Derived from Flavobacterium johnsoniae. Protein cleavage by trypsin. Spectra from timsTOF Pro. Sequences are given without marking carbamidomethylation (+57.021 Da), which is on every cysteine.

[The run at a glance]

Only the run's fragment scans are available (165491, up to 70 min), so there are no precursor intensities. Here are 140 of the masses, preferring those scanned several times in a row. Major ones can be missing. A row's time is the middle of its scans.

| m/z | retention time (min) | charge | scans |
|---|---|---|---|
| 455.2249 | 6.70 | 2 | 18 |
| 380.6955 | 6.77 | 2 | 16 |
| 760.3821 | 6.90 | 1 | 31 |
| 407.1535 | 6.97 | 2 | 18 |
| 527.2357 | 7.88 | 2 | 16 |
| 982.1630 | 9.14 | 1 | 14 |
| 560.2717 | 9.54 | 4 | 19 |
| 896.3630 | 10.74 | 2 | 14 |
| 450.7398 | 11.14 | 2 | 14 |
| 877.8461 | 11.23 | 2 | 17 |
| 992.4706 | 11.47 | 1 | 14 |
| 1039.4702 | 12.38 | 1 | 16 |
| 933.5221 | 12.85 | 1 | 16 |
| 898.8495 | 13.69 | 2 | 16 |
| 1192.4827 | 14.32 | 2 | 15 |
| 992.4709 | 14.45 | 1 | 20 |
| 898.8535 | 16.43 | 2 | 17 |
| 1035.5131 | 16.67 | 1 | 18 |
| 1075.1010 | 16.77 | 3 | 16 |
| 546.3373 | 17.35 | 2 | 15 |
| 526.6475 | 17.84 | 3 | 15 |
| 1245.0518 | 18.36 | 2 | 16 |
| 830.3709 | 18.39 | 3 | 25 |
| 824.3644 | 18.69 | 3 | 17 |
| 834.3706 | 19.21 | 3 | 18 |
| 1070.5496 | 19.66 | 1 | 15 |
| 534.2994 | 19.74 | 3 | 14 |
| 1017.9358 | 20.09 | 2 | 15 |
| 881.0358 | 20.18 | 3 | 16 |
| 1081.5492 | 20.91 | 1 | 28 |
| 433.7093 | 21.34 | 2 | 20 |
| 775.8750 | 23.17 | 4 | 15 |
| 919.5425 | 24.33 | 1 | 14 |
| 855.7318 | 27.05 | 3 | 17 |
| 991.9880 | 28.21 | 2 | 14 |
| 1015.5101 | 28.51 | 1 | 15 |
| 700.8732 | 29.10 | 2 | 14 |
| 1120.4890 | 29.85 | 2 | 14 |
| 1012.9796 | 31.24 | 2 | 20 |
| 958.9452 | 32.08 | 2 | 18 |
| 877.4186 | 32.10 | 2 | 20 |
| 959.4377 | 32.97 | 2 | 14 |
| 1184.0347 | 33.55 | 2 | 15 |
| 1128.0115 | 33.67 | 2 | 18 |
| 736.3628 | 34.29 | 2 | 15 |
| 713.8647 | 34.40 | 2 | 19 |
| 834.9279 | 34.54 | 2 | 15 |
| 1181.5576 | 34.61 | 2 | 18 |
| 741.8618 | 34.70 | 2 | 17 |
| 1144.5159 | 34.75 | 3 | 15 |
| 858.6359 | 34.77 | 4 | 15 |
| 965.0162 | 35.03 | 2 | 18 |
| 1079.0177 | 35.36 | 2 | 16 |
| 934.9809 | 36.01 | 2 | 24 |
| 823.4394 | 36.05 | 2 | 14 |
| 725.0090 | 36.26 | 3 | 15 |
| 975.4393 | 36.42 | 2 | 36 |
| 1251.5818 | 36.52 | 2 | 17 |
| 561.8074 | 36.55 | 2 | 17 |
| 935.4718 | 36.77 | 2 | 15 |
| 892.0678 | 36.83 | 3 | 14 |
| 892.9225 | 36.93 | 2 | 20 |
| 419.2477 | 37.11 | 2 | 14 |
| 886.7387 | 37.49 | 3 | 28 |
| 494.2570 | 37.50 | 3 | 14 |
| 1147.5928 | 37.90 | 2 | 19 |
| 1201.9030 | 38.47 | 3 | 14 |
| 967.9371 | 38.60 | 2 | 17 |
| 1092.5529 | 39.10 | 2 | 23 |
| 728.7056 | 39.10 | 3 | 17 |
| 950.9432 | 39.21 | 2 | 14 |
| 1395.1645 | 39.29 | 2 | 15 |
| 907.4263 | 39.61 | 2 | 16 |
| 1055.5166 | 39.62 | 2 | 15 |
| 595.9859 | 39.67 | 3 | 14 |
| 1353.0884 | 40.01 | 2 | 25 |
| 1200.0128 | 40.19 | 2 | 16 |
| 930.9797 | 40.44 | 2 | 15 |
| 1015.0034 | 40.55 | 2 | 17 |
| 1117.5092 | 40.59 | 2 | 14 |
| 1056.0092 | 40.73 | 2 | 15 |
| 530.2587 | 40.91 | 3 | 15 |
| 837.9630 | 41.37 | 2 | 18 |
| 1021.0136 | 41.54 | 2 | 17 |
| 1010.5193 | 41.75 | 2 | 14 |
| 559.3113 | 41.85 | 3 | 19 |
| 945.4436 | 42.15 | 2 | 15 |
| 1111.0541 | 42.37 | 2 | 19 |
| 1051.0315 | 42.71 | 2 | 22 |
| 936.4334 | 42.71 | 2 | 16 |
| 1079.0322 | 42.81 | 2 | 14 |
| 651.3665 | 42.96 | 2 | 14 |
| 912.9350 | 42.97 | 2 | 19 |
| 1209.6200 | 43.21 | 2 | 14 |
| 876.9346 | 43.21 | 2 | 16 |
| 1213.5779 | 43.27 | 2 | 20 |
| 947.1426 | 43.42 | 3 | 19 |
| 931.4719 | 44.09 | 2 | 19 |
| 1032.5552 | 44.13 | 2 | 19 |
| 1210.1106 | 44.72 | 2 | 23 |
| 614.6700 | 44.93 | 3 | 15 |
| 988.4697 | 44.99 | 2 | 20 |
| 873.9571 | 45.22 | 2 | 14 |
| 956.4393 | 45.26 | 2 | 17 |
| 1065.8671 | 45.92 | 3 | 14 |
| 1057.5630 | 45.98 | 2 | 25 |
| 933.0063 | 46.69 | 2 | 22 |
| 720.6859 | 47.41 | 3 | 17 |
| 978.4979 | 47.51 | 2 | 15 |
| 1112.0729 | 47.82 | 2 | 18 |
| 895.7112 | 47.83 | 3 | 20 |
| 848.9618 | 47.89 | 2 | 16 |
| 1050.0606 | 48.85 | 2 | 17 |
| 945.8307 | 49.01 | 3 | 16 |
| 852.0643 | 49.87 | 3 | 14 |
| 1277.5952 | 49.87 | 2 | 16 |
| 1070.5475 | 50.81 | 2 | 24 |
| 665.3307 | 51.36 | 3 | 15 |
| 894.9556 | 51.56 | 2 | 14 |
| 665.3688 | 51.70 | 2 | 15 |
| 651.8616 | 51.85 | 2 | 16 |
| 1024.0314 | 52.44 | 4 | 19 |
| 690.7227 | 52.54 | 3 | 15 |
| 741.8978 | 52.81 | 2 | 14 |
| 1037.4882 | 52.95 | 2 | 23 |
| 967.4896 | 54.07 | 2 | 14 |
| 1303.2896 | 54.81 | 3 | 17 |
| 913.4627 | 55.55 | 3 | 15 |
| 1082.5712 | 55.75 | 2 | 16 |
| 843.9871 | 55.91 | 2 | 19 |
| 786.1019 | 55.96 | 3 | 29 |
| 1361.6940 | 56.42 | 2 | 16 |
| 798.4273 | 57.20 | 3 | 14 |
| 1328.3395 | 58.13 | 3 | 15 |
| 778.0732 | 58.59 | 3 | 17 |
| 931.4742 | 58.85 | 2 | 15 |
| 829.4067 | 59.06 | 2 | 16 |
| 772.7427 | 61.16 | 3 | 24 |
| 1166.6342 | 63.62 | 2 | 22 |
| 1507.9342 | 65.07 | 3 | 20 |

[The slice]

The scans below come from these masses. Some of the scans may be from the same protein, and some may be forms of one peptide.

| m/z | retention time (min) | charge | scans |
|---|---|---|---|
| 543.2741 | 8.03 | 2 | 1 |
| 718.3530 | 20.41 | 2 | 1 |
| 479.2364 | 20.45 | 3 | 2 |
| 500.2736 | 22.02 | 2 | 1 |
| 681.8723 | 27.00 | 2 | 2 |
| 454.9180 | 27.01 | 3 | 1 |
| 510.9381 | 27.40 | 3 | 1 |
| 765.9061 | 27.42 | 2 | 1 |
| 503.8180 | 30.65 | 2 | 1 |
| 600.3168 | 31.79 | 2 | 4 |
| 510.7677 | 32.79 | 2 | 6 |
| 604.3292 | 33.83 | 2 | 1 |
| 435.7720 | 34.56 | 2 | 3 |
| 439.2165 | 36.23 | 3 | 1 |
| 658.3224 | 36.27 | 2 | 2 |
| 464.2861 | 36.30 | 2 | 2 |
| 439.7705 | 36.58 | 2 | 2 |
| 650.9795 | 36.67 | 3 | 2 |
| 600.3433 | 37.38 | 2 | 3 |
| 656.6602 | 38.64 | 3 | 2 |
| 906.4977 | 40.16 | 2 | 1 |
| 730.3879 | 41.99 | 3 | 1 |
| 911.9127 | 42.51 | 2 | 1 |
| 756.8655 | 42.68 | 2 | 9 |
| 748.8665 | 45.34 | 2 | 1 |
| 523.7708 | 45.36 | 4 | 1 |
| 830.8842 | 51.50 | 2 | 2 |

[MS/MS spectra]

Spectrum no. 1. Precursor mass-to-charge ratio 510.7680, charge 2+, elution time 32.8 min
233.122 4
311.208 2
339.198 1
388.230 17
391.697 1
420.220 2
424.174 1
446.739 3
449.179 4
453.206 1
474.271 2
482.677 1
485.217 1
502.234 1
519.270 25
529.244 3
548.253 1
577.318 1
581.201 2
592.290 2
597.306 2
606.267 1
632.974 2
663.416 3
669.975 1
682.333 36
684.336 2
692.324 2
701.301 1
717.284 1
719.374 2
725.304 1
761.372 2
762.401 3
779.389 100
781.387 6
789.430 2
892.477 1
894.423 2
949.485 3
Fragment annotation:
- 388.230: y4
- 519.270: y5
- 682.333: y6
- 779.389: y7
- 892.477: y8
- 446.739: y8++
- 949.485: y9
- 339.198: b4
- 311.208: a4
- 548.253: int(PYMGV)
Interpretation: AGLPYMGVGR
Confidence: confident, 99%

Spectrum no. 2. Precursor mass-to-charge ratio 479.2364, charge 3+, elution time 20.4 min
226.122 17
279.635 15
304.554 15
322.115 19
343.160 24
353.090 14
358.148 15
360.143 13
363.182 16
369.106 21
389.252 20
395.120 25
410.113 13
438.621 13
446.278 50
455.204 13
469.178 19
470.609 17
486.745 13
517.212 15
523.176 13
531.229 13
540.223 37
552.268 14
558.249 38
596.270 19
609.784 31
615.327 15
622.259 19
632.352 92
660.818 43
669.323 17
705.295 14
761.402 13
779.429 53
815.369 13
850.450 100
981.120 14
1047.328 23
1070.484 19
Fragment annotation:
- 389.252: y3
- 446.278: y4
- 632.352: y5
- 779.429: y6
- 850.450: y7
- 343.160: b3
- 615.327: y5-NH3
Interpretation: VENNEAFWGNKK
Confidence: confident, 99%

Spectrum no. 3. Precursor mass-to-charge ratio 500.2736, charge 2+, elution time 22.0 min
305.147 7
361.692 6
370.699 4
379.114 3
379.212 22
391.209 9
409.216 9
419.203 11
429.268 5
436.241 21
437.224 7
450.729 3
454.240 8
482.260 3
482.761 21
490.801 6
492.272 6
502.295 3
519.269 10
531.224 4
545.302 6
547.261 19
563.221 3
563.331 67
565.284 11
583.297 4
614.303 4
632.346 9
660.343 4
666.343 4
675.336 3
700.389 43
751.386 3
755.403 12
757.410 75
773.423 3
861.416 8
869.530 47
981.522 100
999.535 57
Fragment annotation:
- 563.331: y4
- 700.389: y5
- 757.410: y6
- 379.212: y6++
- 370.699: y6-NH3++
- 419.203: b4-H2O
- 547.261: b5-H2O
- 660.343: b6-H2O
- 999.535: prec
Interpretation: ELGHQIFR
Confidence: confident, 99%

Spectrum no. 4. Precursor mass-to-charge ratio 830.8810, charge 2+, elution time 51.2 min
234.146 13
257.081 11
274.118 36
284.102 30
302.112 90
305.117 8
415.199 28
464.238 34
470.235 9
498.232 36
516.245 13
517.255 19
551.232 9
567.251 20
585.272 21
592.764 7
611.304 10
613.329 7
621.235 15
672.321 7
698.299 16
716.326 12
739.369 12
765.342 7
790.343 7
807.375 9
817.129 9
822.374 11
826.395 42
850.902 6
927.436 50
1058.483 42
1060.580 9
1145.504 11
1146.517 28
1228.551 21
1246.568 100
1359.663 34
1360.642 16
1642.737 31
Fragment annotation:
- 234.146: y2
- 464.238: y4
- 611.304: y5
- 739.369: y6
- 826.395: y7
- 927.436: y8
- 1058.483: y9
- 1145.504: y10
- 1246.568: y11
- 1359.663: y12
- 302.112: b2
- 415.199: b3
- 516.245: b4
- 1228.551: y11-H2O
- 284.102: b2-H2O
- 498.232: b4-H2O
- 585.272: b5-H2O
- 274.118: a2
- 822.374: prec-NH3++
Interpretation: DWITSMTSQFTESK
Confidence: confident, 99%

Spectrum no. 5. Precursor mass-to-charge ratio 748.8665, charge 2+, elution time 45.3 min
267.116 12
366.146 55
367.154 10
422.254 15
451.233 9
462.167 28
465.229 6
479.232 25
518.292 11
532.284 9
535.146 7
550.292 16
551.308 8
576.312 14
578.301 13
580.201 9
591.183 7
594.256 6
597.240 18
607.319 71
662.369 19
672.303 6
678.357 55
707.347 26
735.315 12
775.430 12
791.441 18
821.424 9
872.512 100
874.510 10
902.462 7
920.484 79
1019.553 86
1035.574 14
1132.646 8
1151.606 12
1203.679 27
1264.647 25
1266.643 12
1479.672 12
Fragment annotation:
- 662.369: y6
- 872.512: y8
- 1035.574: y9
- 518.292: y9++
- 1264.647: y11
- 462.167: b4
Interpretation: TMNDYPLSSILDK
Confidence: probable, 90%
Looks chimeric with: MYAIVEIAGQQFK/2 at m/z 749.39, with b4 479.232, b5 578.301, y5 607.319, y6 678.357, b6 707.347, y7 791.441, y8 920.484, y9 1019.553, y10 1132.646, y11 1203.679

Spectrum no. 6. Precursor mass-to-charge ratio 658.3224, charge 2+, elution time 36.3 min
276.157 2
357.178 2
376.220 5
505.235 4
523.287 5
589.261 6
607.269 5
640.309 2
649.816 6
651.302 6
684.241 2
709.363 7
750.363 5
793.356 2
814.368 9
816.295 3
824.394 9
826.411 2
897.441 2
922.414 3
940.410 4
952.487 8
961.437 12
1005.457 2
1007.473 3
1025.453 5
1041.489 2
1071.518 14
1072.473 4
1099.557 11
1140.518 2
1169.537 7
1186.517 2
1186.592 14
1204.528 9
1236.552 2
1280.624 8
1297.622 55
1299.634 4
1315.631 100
Fragment annotation:
- 376.220: y3
- 523.287: y4
- 709.363: y5
- 824.394: y6
- 952.487: y7
- 1099.557: y8
- 1186.592: y9
- 607.269: b5
- 793.356: b6
- 940.410: b7
- 1169.537: b9
- 589.261: b5-H2O
- 922.414: b7-H2O
- 649.816: prec-NH3++
- 1315.631: prec
Interpretation: ESFKDWFTQK
Confidence: confident, 99%
Looks chimeric with: IDQFYDM(+15.99)IEK/2 at m/z 659.30, with y2 276.157, b3 357.178, y5 651.302, y6 814.368, y7 961.437

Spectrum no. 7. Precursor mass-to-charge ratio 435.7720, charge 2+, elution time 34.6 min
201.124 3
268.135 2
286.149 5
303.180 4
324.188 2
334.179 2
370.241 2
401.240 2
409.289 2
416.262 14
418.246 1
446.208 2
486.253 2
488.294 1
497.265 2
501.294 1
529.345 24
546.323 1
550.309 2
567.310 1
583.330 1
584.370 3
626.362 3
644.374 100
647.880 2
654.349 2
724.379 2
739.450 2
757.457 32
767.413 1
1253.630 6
Fragment annotation:
- 303.180: y2
- 416.262: y3
- 529.345: y4
- 644.374: y5
- 757.457: y6
- 286.149: y2-NH3
- 626.362: y5-H2O
- 739.450: y6-H2O
Interpretation: LIDLIQR
Confidence: confident, 99%

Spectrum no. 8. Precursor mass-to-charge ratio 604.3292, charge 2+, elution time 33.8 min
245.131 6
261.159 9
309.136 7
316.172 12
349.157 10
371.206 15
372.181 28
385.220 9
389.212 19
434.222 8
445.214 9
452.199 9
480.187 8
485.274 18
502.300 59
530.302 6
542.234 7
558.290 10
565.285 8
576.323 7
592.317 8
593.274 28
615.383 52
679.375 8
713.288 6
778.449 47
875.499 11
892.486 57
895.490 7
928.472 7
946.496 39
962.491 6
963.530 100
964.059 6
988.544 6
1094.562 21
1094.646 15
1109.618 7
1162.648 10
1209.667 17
Fragment annotation:
- 261.159: y2
- 389.212: y3
- 502.300: y4
- 615.383: y5
- 778.449: y6
- 892.486: y7
- 963.530: y8
- 1094.562: y9
- 245.131: b2
- 316.172: b3
- 593.274: b5
- 371.206: y3-H2O
- 372.181: y3-NH3
- 485.274: y4-NH3
- 946.496: y8-NH3
- 565.285: a5
Interpretation: LMANYILQNK
Confidence: confident, 99%

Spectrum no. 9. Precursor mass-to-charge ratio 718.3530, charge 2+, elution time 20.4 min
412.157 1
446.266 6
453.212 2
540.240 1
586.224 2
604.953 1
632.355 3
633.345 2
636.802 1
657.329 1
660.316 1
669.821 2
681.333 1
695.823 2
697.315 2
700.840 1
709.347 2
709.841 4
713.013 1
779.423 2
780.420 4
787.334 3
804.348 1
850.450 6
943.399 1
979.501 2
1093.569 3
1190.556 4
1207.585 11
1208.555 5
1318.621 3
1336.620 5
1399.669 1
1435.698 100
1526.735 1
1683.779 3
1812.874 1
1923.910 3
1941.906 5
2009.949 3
The same neutral mass as scan 2, in a different charge state and at about the same time. The peaks in common include that scan's y5, y6 and y7.
Fragment annotation:
- 446.266: y4
- 632.355: y5
- 779.423: y6
- 850.450: y7
- 979.501: y8
- 1207.585: y10
- 1336.620: y11
- 804.348: b7
- 1190.556: y10-NH3
- 1318.621: y11-H2O
- 660.316: y11-NH3++
- 787.334: b7-NH3
- 709.347: prec-H2O++
- 709.841: prec-NH3++
- 1435.698: prec
Interpretation: VENNEAFWGNKK
Confidence: confident, 99%

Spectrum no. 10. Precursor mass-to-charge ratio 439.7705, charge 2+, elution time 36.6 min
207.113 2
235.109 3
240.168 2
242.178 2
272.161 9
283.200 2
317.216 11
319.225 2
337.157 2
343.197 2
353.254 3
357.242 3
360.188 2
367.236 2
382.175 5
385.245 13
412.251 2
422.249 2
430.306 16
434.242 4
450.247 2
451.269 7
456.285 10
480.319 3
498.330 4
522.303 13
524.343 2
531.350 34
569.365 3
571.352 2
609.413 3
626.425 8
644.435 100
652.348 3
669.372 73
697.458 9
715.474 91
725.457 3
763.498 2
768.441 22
Fragment annotation:
- 317.216: y3
- 430.306: y4
- 531.350: y5
- 644.435: y6
- 715.474: y7
- 235.109: b2
- 626.425: y6-H2O
- 697.458: y7-H2O
- 207.113: a2
- 272.161: int(TLG)
- 385.245: int(LTLG)
Interpretation: YALTLGIK
Confidence: confident, 99%

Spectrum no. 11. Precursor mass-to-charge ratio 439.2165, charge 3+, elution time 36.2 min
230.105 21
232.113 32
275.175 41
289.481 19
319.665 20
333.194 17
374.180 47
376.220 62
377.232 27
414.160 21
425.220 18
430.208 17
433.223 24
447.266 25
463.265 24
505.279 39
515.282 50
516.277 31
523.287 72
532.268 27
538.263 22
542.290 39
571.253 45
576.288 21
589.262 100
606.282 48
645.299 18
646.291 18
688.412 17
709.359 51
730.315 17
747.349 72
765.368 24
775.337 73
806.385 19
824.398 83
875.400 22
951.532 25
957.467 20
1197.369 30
The same neutral mass as scan 6, at another charge and at about the same time. Shared peaks include scan 6's y3, y4, y5 and y6.
Fragment annotation:
- 275.175: y2
- 376.220: y3
- 523.287: y4
- 709.359: y5
- 824.398: y6
- 505.279: y4-H2O
- 806.385: y6-H2O
- 589.262: b5-H2O
- 775.337: b6-H2O
- 430.208: int(KDW)
Interpretation: ESFKDWFTQK
Confidence: confident, 99%

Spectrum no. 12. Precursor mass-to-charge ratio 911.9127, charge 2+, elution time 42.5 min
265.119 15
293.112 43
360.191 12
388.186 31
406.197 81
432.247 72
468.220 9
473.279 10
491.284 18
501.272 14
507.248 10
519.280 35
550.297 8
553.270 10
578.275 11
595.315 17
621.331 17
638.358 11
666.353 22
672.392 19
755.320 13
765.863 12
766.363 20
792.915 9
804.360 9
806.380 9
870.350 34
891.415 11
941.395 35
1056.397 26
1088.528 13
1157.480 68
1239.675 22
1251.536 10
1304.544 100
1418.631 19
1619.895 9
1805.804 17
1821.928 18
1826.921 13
Fragment annotation:
- 432.247: y4
- 595.315: y5
- 870.350: y7
- 941.395: y8
- 1157.480: y10
- 1304.544: y11
- 765.863: y13++
- 293.112: b2
- 406.197: b3
- 519.280: b4
- 666.353: b5
- 578.275: y5-NH3
- 388.186: b3-H2O
- 501.272: b4-H2O
- 265.119: a2
- 491.284: a4
- 638.358: a5
- 766.363: y13++ iso1
Interpretation: EYLLFTDADCYPTSK
Confidence: confident, 99%

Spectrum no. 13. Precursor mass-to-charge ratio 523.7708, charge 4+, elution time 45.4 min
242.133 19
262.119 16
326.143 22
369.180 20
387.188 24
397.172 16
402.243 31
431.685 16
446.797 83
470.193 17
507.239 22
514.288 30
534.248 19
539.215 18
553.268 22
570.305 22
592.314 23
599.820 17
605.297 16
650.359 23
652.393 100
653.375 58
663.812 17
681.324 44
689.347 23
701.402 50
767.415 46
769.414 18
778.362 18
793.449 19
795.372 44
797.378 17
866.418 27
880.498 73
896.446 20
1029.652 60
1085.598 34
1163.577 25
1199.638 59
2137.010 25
Fragment annotation:
- 402.243: y3
- 652.393: y5
- 767.415: y6
- 880.498: y7
- 514.288: y8++
- 599.820: y10++
- 387.188: b3
- 681.324: b5
- 795.372: b6
- 369.180: b3-H2O
Interpretation: KEEFFNVNGFIDHIQVR
Confidence: confident, 99%

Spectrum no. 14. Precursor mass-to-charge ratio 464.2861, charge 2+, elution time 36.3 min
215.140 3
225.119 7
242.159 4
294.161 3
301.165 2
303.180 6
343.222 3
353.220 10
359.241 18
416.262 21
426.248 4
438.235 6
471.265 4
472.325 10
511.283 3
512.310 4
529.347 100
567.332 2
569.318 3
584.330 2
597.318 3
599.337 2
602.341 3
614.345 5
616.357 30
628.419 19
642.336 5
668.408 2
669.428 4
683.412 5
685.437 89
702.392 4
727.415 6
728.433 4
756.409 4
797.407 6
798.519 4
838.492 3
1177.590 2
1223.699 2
Fragment annotation: none made
Interpretation: no confident match

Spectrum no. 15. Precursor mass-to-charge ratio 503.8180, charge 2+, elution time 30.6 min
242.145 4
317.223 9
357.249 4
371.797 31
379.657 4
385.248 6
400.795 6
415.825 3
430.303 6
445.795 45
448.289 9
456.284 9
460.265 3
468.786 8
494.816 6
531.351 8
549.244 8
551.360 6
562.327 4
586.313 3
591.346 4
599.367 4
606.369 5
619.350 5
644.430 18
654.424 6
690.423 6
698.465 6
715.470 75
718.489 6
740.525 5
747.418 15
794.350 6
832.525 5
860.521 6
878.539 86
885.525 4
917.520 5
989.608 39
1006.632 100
Relative to scan 10, the neutral mass is about 128.09 Da heavier. Shared peaks include scan 10's y3, y4, y5, y6 and y7.
Fragment annotation:
- 317.223: y3
- 430.303: y4
- 531.351: y5
- 644.430: y6
- 715.470: y7
- 878.539: y8
- 690.423: b6
- 860.521: b8
- 832.525: a8
- 494.816: prec-H2O++
- 1006.632: prec
- 385.248: int(LTLG)
Interpretation: KYALTLGIK
Confidence: confident, 99%

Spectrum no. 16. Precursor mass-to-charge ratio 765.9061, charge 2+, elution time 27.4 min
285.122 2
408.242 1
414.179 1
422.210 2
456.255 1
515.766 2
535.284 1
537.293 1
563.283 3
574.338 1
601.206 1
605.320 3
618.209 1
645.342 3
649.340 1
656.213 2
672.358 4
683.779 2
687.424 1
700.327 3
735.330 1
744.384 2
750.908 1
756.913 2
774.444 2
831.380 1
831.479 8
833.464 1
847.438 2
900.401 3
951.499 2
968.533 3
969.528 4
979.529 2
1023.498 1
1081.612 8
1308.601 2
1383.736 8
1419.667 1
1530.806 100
Fragment annotation:
- 574.338: y5
- 687.424: y6
- 774.444: y7
- 831.479: y8
- 968.533: y9
- 1081.612: y10
- 1383.736: y14
- 563.283: b6
- 456.255: y4-NH3
- 951.499: y9-NH3
- 756.913: prec-H2O++
- 1530.806: prec
Interpretation: FSSGAIHGSLTQGIR
Confidence: confident, 99%

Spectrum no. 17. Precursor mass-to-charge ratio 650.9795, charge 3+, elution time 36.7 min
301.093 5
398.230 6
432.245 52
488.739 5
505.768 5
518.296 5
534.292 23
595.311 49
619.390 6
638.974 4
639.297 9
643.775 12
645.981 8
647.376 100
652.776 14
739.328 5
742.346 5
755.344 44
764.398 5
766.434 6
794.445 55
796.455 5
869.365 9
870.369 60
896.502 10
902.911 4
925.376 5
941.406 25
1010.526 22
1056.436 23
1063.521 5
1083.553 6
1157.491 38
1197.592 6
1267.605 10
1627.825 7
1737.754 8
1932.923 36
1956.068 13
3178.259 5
Relative to scan 12, this peptide measures about 128.11 Da heavier. Shared peaks include scan 12's y4, y5, y7, y8 and y10. Shifted by that mass: that scan's b3 to 534.292 (b4 here), b4 to 647.376 (b5 here), b5 to 794.445 (b6 here).
Fragment annotation:
- 432.245: y4
- 595.311: y5
- 755.344: y6
- 870.369: y7
- 941.406: y8
- 1056.436: y9
- 1157.491: y10
- 652.776: y11++
- 534.292: b4
- 647.376: b5
- 794.445: b6
- 1010.526: b8
- 505.768: b8++
- 902.911: b15++
- 643.775: y11-H2O++
Interpretation: KEYLLFTDADCYPTSK
Confidence: confident, 99%

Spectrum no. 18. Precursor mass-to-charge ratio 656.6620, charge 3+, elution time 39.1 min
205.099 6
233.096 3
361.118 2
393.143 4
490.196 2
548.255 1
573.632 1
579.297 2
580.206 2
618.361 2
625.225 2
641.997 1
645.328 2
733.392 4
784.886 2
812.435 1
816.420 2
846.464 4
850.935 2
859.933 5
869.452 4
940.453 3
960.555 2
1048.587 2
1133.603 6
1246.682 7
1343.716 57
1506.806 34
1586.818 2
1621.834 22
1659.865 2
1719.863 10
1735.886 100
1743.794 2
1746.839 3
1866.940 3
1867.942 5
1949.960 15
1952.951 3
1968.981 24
Compared with scan 5, the neutral mass is about 471.25 Da heavier. Moved by the same mass: scan 5's y6 to 1133.603 (y10 here), y9 to 1506.806 (y13 here), y11 to 1735.886 (y15 here).
Fragment annotation:
- 618.361: y5
- 733.392: y6
- 846.464: y7
- 1133.603: y10
- 1246.682: y11
- 1506.806: y13
- 1621.834: y14
- 1735.886: y15
- 579.297: y15+++
- 1866.940: y16
- 233.096: b2
- 625.225: b5
- 859.933: y15-NH3++
- 205.099: a2
- 361.118: int(MND)
- 1867.942: y16 iso1
Interpretation: TMNDYPLSSILDKQNTK
Confidence: confident, 99%

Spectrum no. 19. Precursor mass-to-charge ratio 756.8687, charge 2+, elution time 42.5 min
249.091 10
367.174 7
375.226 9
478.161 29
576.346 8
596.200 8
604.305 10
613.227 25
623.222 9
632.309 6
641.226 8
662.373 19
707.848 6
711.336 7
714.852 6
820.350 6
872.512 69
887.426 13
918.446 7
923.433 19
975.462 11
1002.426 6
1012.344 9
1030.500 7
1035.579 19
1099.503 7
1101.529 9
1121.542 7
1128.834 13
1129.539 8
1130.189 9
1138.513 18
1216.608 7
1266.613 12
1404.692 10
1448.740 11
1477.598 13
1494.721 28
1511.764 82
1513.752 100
Compared with scan 5, this peptide measures about 16.00 Da heavier. Shared peaks include that scan's y6, y8 and y9. Shifted by that mass: that scan's b4 to 478.161.
Fragment annotation:
- 375.226: y3
- 662.373: y6
- 872.512: y8
- 1035.579: y9
- 249.091: b2
- 478.161: b4
- 641.226: b5
- 1138.513: b10
- 623.222: b5-H2O
- 613.227: a5
Interpretation: TM(+15.99)NDYPLSSILDK
Confidence: probable, 90%

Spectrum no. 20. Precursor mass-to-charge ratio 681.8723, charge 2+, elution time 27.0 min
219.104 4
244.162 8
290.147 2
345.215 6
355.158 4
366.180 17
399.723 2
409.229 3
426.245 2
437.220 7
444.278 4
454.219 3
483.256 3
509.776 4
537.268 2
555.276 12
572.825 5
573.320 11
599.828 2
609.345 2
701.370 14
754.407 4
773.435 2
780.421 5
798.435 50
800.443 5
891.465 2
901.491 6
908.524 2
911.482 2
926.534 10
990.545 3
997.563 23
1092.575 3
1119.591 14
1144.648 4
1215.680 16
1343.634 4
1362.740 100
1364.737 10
Fragment annotation:
- 244.162: y2
- 345.215: y3
- 444.278: y4
- 573.320: y5
- 701.370: y6
- 798.435: y7
- 399.723: y7++
- 926.534: y8
- 997.563: y9
- 1144.648: y10
- 572.825: y10++
- 1215.680: y11
- 366.180: b3
- 437.220: b4
- 509.776: b9++
- 1119.591: b10
- 780.421: y7-H2O
- 908.524: y8-H2O
- 599.828: b11-H2O++
- 1362.740: prec
- 483.256: int(KPQE)
- 555.276: int(PQEVT)
Interpretation: FAFAKPQEVTPK
Confidence: confident, 99%

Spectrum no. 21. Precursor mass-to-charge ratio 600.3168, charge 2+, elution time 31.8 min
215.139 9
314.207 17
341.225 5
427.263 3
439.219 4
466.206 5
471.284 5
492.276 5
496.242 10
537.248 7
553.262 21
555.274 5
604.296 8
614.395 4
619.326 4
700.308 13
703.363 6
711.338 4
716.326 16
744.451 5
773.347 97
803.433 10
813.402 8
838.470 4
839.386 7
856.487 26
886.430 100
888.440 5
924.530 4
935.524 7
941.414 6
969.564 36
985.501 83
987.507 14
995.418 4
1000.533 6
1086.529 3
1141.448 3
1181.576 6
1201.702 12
Fragment annotation:
- 439.219: y3
- 496.242: y4
- 553.262: y5
- 716.326: y6
- 773.347: y7
- 886.430: y8
- 985.501: y9
- 215.139: b2
- 314.207: b3
Interpretation: TIVLGYGGYEK
Confidence: confident, 99%
Looks chimeric with: LSSVLYASM(+15.99)GR/2 at m/z 600.30, with y4 466.206, y5 537.248, y6 700.308, y10 1086.529

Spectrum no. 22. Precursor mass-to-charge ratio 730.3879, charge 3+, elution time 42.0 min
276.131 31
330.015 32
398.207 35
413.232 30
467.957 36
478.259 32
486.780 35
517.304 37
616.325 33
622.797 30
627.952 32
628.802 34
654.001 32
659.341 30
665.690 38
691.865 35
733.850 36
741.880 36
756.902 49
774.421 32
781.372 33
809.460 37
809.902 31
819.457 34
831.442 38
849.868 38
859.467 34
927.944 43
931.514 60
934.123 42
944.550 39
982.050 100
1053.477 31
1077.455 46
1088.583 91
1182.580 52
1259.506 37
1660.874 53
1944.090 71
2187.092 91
Fragment annotation:
- 517.304: y4
- 1088.583: y9
- 276.131: b2
- 659.341: b6
- 859.467: b8
- 486.780: b9++
- 756.902: y13-H2O++
- 478.259: b9-NH3++
Interpretation: FQKPSALSIEENNTLLWAK
Confidence: probable, 90%

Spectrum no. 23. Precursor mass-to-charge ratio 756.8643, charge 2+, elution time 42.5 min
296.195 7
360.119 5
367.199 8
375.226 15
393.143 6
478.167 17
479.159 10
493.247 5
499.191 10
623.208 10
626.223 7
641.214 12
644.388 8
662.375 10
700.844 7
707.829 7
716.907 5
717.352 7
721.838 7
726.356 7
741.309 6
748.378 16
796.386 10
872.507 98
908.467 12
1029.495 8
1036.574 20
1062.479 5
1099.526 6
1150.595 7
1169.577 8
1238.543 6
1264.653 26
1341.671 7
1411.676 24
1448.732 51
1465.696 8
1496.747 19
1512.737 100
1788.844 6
The same precursor as scan 19 and at about the same time. The peaks in common include scan 19's b4, b5, y3, y6 and y8.
Fragment annotation:
- 375.226: y3
- 662.375: y6
- 872.507: y8
- 1150.595: y10
- 1264.653: y11
- 1411.676: y12
- 478.167: b4
- 641.214: b5
- 623.208: b5-H2O
- 1512.737: prec
- 393.143: int(NDY)
Interpretation: TM(+15.99)NDYPLSSILDK
Confidence: confident, 99%

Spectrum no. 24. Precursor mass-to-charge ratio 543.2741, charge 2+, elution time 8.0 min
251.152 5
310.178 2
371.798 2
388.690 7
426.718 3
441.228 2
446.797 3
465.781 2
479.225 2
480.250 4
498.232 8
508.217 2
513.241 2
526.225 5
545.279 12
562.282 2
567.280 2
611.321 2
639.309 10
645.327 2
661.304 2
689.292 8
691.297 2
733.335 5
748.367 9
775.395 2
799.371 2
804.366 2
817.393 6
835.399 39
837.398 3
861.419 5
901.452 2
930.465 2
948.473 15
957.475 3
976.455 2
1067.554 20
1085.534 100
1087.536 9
Fragment annotation:
- 310.178: y2
- 748.367: y6
- 835.399: y7
- 251.152: b2
- 639.309: b6
- 388.690: b7++
- 817.393: y7-H2O
- 930.465: y8-H2O
- 611.321: a6
Interpretation: HISTAEHYK
Confidence: confident, 99%

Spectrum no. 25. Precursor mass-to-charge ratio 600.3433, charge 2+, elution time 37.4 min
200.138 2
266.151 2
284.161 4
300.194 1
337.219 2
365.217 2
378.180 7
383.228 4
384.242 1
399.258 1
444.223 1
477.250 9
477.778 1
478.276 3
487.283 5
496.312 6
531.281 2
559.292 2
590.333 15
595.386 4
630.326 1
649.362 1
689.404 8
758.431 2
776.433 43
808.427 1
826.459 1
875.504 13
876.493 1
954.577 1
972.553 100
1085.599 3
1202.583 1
Fragment annotation:
- 378.180: y3
- 477.250: y4
- 590.333: y5
- 689.404: y6
- 776.433: y7
- 875.504: y8
- 972.553: y9
- 758.431: y7-H2O
- 477.778: y9-H2O++
- 200.138: a2
- 266.151: int(PVS-H2O)
- 284.161: int(PVS)
- 300.194: int(SVI)
- 383.228: int(PVSV)
- 399.258: int(VSVI)
- 496.312: int(PVSVI)
Interpretation: NIPVSVIVCAK
Confidence: confident, 99%

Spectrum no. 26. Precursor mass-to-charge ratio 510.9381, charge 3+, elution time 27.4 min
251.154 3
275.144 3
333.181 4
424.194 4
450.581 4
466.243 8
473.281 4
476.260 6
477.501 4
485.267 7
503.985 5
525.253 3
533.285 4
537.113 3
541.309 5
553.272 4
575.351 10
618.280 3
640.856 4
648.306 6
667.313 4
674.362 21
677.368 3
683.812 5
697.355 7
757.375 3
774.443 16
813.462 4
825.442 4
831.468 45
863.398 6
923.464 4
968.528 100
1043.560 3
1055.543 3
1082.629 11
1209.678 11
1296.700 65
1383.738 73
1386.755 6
Same neutral mass as scan 16, at another charge and at about the same time. Shared peaks include scan 16's y7, y8, y9 and y14.
Fragment annotation:
- 473.281: y4
- 774.443: y7
- 831.468: y8
- 968.528: y9
- 541.309: y10++
- 1209.678: y12
- 1296.700: y13
- 1383.738: y14
- 757.375: b8
- 813.462: y8-H2O
- 476.260: y9-NH3++
Interpretation: FSSGAIHGSLTQGIR
Confidence: confident, 99%

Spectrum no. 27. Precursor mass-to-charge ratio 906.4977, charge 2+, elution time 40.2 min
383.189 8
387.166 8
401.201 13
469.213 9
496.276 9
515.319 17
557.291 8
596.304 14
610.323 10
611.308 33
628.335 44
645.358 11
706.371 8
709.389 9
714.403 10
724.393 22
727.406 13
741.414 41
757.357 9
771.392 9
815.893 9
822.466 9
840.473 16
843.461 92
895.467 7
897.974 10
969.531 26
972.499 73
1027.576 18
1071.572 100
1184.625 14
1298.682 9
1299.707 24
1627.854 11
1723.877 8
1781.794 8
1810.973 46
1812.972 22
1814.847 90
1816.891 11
Fragment annotation:
- 645.358: y5
- 843.461: y7
- 972.499: y8
- 1071.572: y9
- 1298.682: y11
- 1627.854: y14
- 401.201: b4
- 628.335: b6
- 741.414: b7
- 840.473: b8
- 969.531: b9
- 1723.877: y15-NH3
- 383.189: b4-H2O
- 496.276: b5-H2O
- 610.323: b6-H2O
- 611.308: b6-NH3
- 724.393: b7-NH3
- 822.466: b8-H2O
- 897.974: prec-NH3++
Interpretation: ALSELNIVEPTEIQQK
Confidence: confident, 99%

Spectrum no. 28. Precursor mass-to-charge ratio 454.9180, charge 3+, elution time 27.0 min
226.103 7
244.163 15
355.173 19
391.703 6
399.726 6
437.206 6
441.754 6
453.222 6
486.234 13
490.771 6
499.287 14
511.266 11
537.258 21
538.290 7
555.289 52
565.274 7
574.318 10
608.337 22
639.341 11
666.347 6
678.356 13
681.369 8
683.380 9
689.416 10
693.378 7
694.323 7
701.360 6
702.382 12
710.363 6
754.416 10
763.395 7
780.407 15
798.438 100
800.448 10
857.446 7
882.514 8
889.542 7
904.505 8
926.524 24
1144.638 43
The same neutral mass as scan 20, in a different charge state and at about the same time. The peaks in common include that scan's y2, y7, y7++, y8 and y10.
Fragment annotation:
- 244.163: y2
- 798.438: y7
- 399.726: y7++
- 926.524: y8
- 499.287: y9++
- 1144.638: y10
- 608.337: y11++
- 683.380: y6-H2O
- 490.771: y9-NH3++
Interpretation: FAFAKPQEVTPK
Confidence: confident, 99%

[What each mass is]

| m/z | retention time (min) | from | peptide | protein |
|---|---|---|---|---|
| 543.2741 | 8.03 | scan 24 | HISTAEHYK | Glycosyltransferase, catalytic subunit of cellulose synthase and poly-beta-1,6-N-acetylglucosamine synthase (A0A1M7DM90) |
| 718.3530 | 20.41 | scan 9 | VENNEAFWGNKK | Glycosyltransferase, catalytic subunit of cellulose synthase and poly-beta-1,6-N-acetylglucosamine synthase (A0A1M7DM90) |
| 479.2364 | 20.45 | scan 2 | VENNEAFWGNKK | Glycosyltransferase, catalytic subunit of cellulose synthase and poly-beta-1,6-N-acetylglucosamine synthase (A0A1M7DM90) |
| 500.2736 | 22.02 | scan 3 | ELGHQIFR | ATP-dependent RNA helicase DeaD (A0A1M5SU20) |
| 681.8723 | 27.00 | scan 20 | FAFAKPQEVTPK | Glycosyltransferase, catalytic subunit of cellulose synthase and poly-beta-1,6-N-acetylglucosamine synthase (A0A1M7DM90) |
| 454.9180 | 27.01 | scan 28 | FAFAKPQEVTPK | Glycosyltransferase, catalytic subunit of cellulose synthase and poly-beta-1,6-N-acetylglucosamine synthase (A0A1M7DM90) |
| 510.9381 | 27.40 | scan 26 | FSSGAIHGSLTQGIR | ATP-dependent RNA helicase DeaD (A0A1M5SU20) |
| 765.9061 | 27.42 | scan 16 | FSSGAIHGSLTQGIR | ATP-dependent RNA helicase DeaD (A0A1M5SU20) |
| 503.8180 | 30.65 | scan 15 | KYALTLGIK | Glycosyltransferase, catalytic subunit of cellulose synthase and poly-beta-1,6-N-acetylglucosamine synthase (A0A1M7DM90) |
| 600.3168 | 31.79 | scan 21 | TIVLGYGGYEK | Glycosyltransferase, catalytic subunit of cellulose synthase and poly-beta-1,6-N-acetylglucosamine synthase (A0A1M7DM90) |
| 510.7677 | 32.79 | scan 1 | AGLPYMGVGR | Glycosyltransferase, catalytic subunit of cellulose synthase and poly-beta-1,6-N-acetylglucosamine synthase (A0A1M7DM90) |
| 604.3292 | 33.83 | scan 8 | LMANYILQNK | ATP-dependent RNA helicase DeaD (A0A1M5SU20) |
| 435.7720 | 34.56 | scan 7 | LIDLIQR | ATP-dependent RNA helicase DeaD (A0A1M5SU20) |
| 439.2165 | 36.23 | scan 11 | ESFKDWFTQK | Glycosyltransferase, catalytic subunit of cellulose synthase and poly-beta-1,6-N-acetylglucosamine synthase (A0A1M7DM90) |
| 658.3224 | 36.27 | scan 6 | ESFKDWFTQK | Glycosyltransferase, catalytic subunit of cellulose synthase and poly-beta-1,6-N-acetylglucosamine synthase (A0A1M7DM90) |
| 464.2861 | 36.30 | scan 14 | unknown | - |
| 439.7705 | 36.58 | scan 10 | YALTLGIK | Glycosyltransferase, catalytic subunit of cellulose synthase and poly-beta-1,6-N-acetylglucosamine synthase (A0A1M7DM90) |
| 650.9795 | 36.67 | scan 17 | KEYLLFTDADCYPTSK | Glycosyltransferase, catalytic subunit of cellulose synthase and poly-beta-1,6-N-acetylglucosamine synthase (A0A1M7DM90) |
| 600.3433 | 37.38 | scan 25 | NIPVSVIVCAK | Glycosyltransferase, catalytic subunit of cellulose synthase and poly-beta-1,6-N-acetylglucosamine synthase (A0A1M7DM90) |
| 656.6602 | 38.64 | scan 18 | TMNDYPLSSILDKQNTK | PRiA4b ORF-3-like protein (A0A1M6WVB5) |
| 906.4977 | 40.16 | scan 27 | ALSELNIVEPTEIQQK | ATP-dependent RNA helicase DeaD (A0A1M5SU20) |
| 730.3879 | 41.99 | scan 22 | FQKPSALSIEENNTLLWAK | ATP-dependent RNA helicase DeaD (A0A1M5SU20) |
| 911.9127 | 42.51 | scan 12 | EYLLFTDADCYPTSK | Glycosyltransferase, catalytic subunit of cellulose synthase and poly-beta-1,6-N-acetylglucosamine synthase (A0A1M7DM90) |
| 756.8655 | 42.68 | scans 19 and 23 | TM(+15.99)NDYPLSSILDK | PRiA4b ORF-3-like protein (A0A1M6WVB5) |
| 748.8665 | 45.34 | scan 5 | TMNDYPLSSILDK | PRiA4b ORF-3-like protein (A0A1M6WVB5) |
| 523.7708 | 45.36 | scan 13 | KEEFFNVNGFIDHIQVR | Glycosyltransferase, catalytic subunit of cellulose synthase and poly-beta-1,6-N-acetylglucosamine synthase (A0A1M7DM90) |
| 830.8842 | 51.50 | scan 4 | DWITSMTSQFTESK | Glycosyltransferase, catalytic subunit of cellulose synthase and poly-beta-1,6-N-acetylglucosamine synthase (A0A1M7DM90) |

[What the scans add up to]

- Scans 1, 2, 4, 6, 9, 10, 11, 12, 13, 15, 17, 20, 21, 24, 25 and 28: 13 peptides of Glycosyltransferase, catalytic subunit of cellulose synthase and poly-beta-1,6-N-acetylglucosamine synthase (SAMN05444388_103204, A0A1M7DM90). These scans cover residues 27-49, 102-121, 125-165, 192-201, 207-223, 256-265 and 268-276 of its 368 residues.
- Scans 3, 7, 8, 16, 22, 26 and 27: 6 peptides of ATP-dependent RNA helicase DeaD (SAMN05444388_110135, A0A1M5SU20). These scans cover residues 17-32, 83-90, 134-140, 268-282, 369-387 and 422-431 of its 444 residues.
- Scans 5, 18, 19 and 23: 2 peptides of PRiA4b ORF-3-like protein (SAMN05444388_102497, A0A1M6WVB5). These scans cover residues 75-91 of its 180 residues.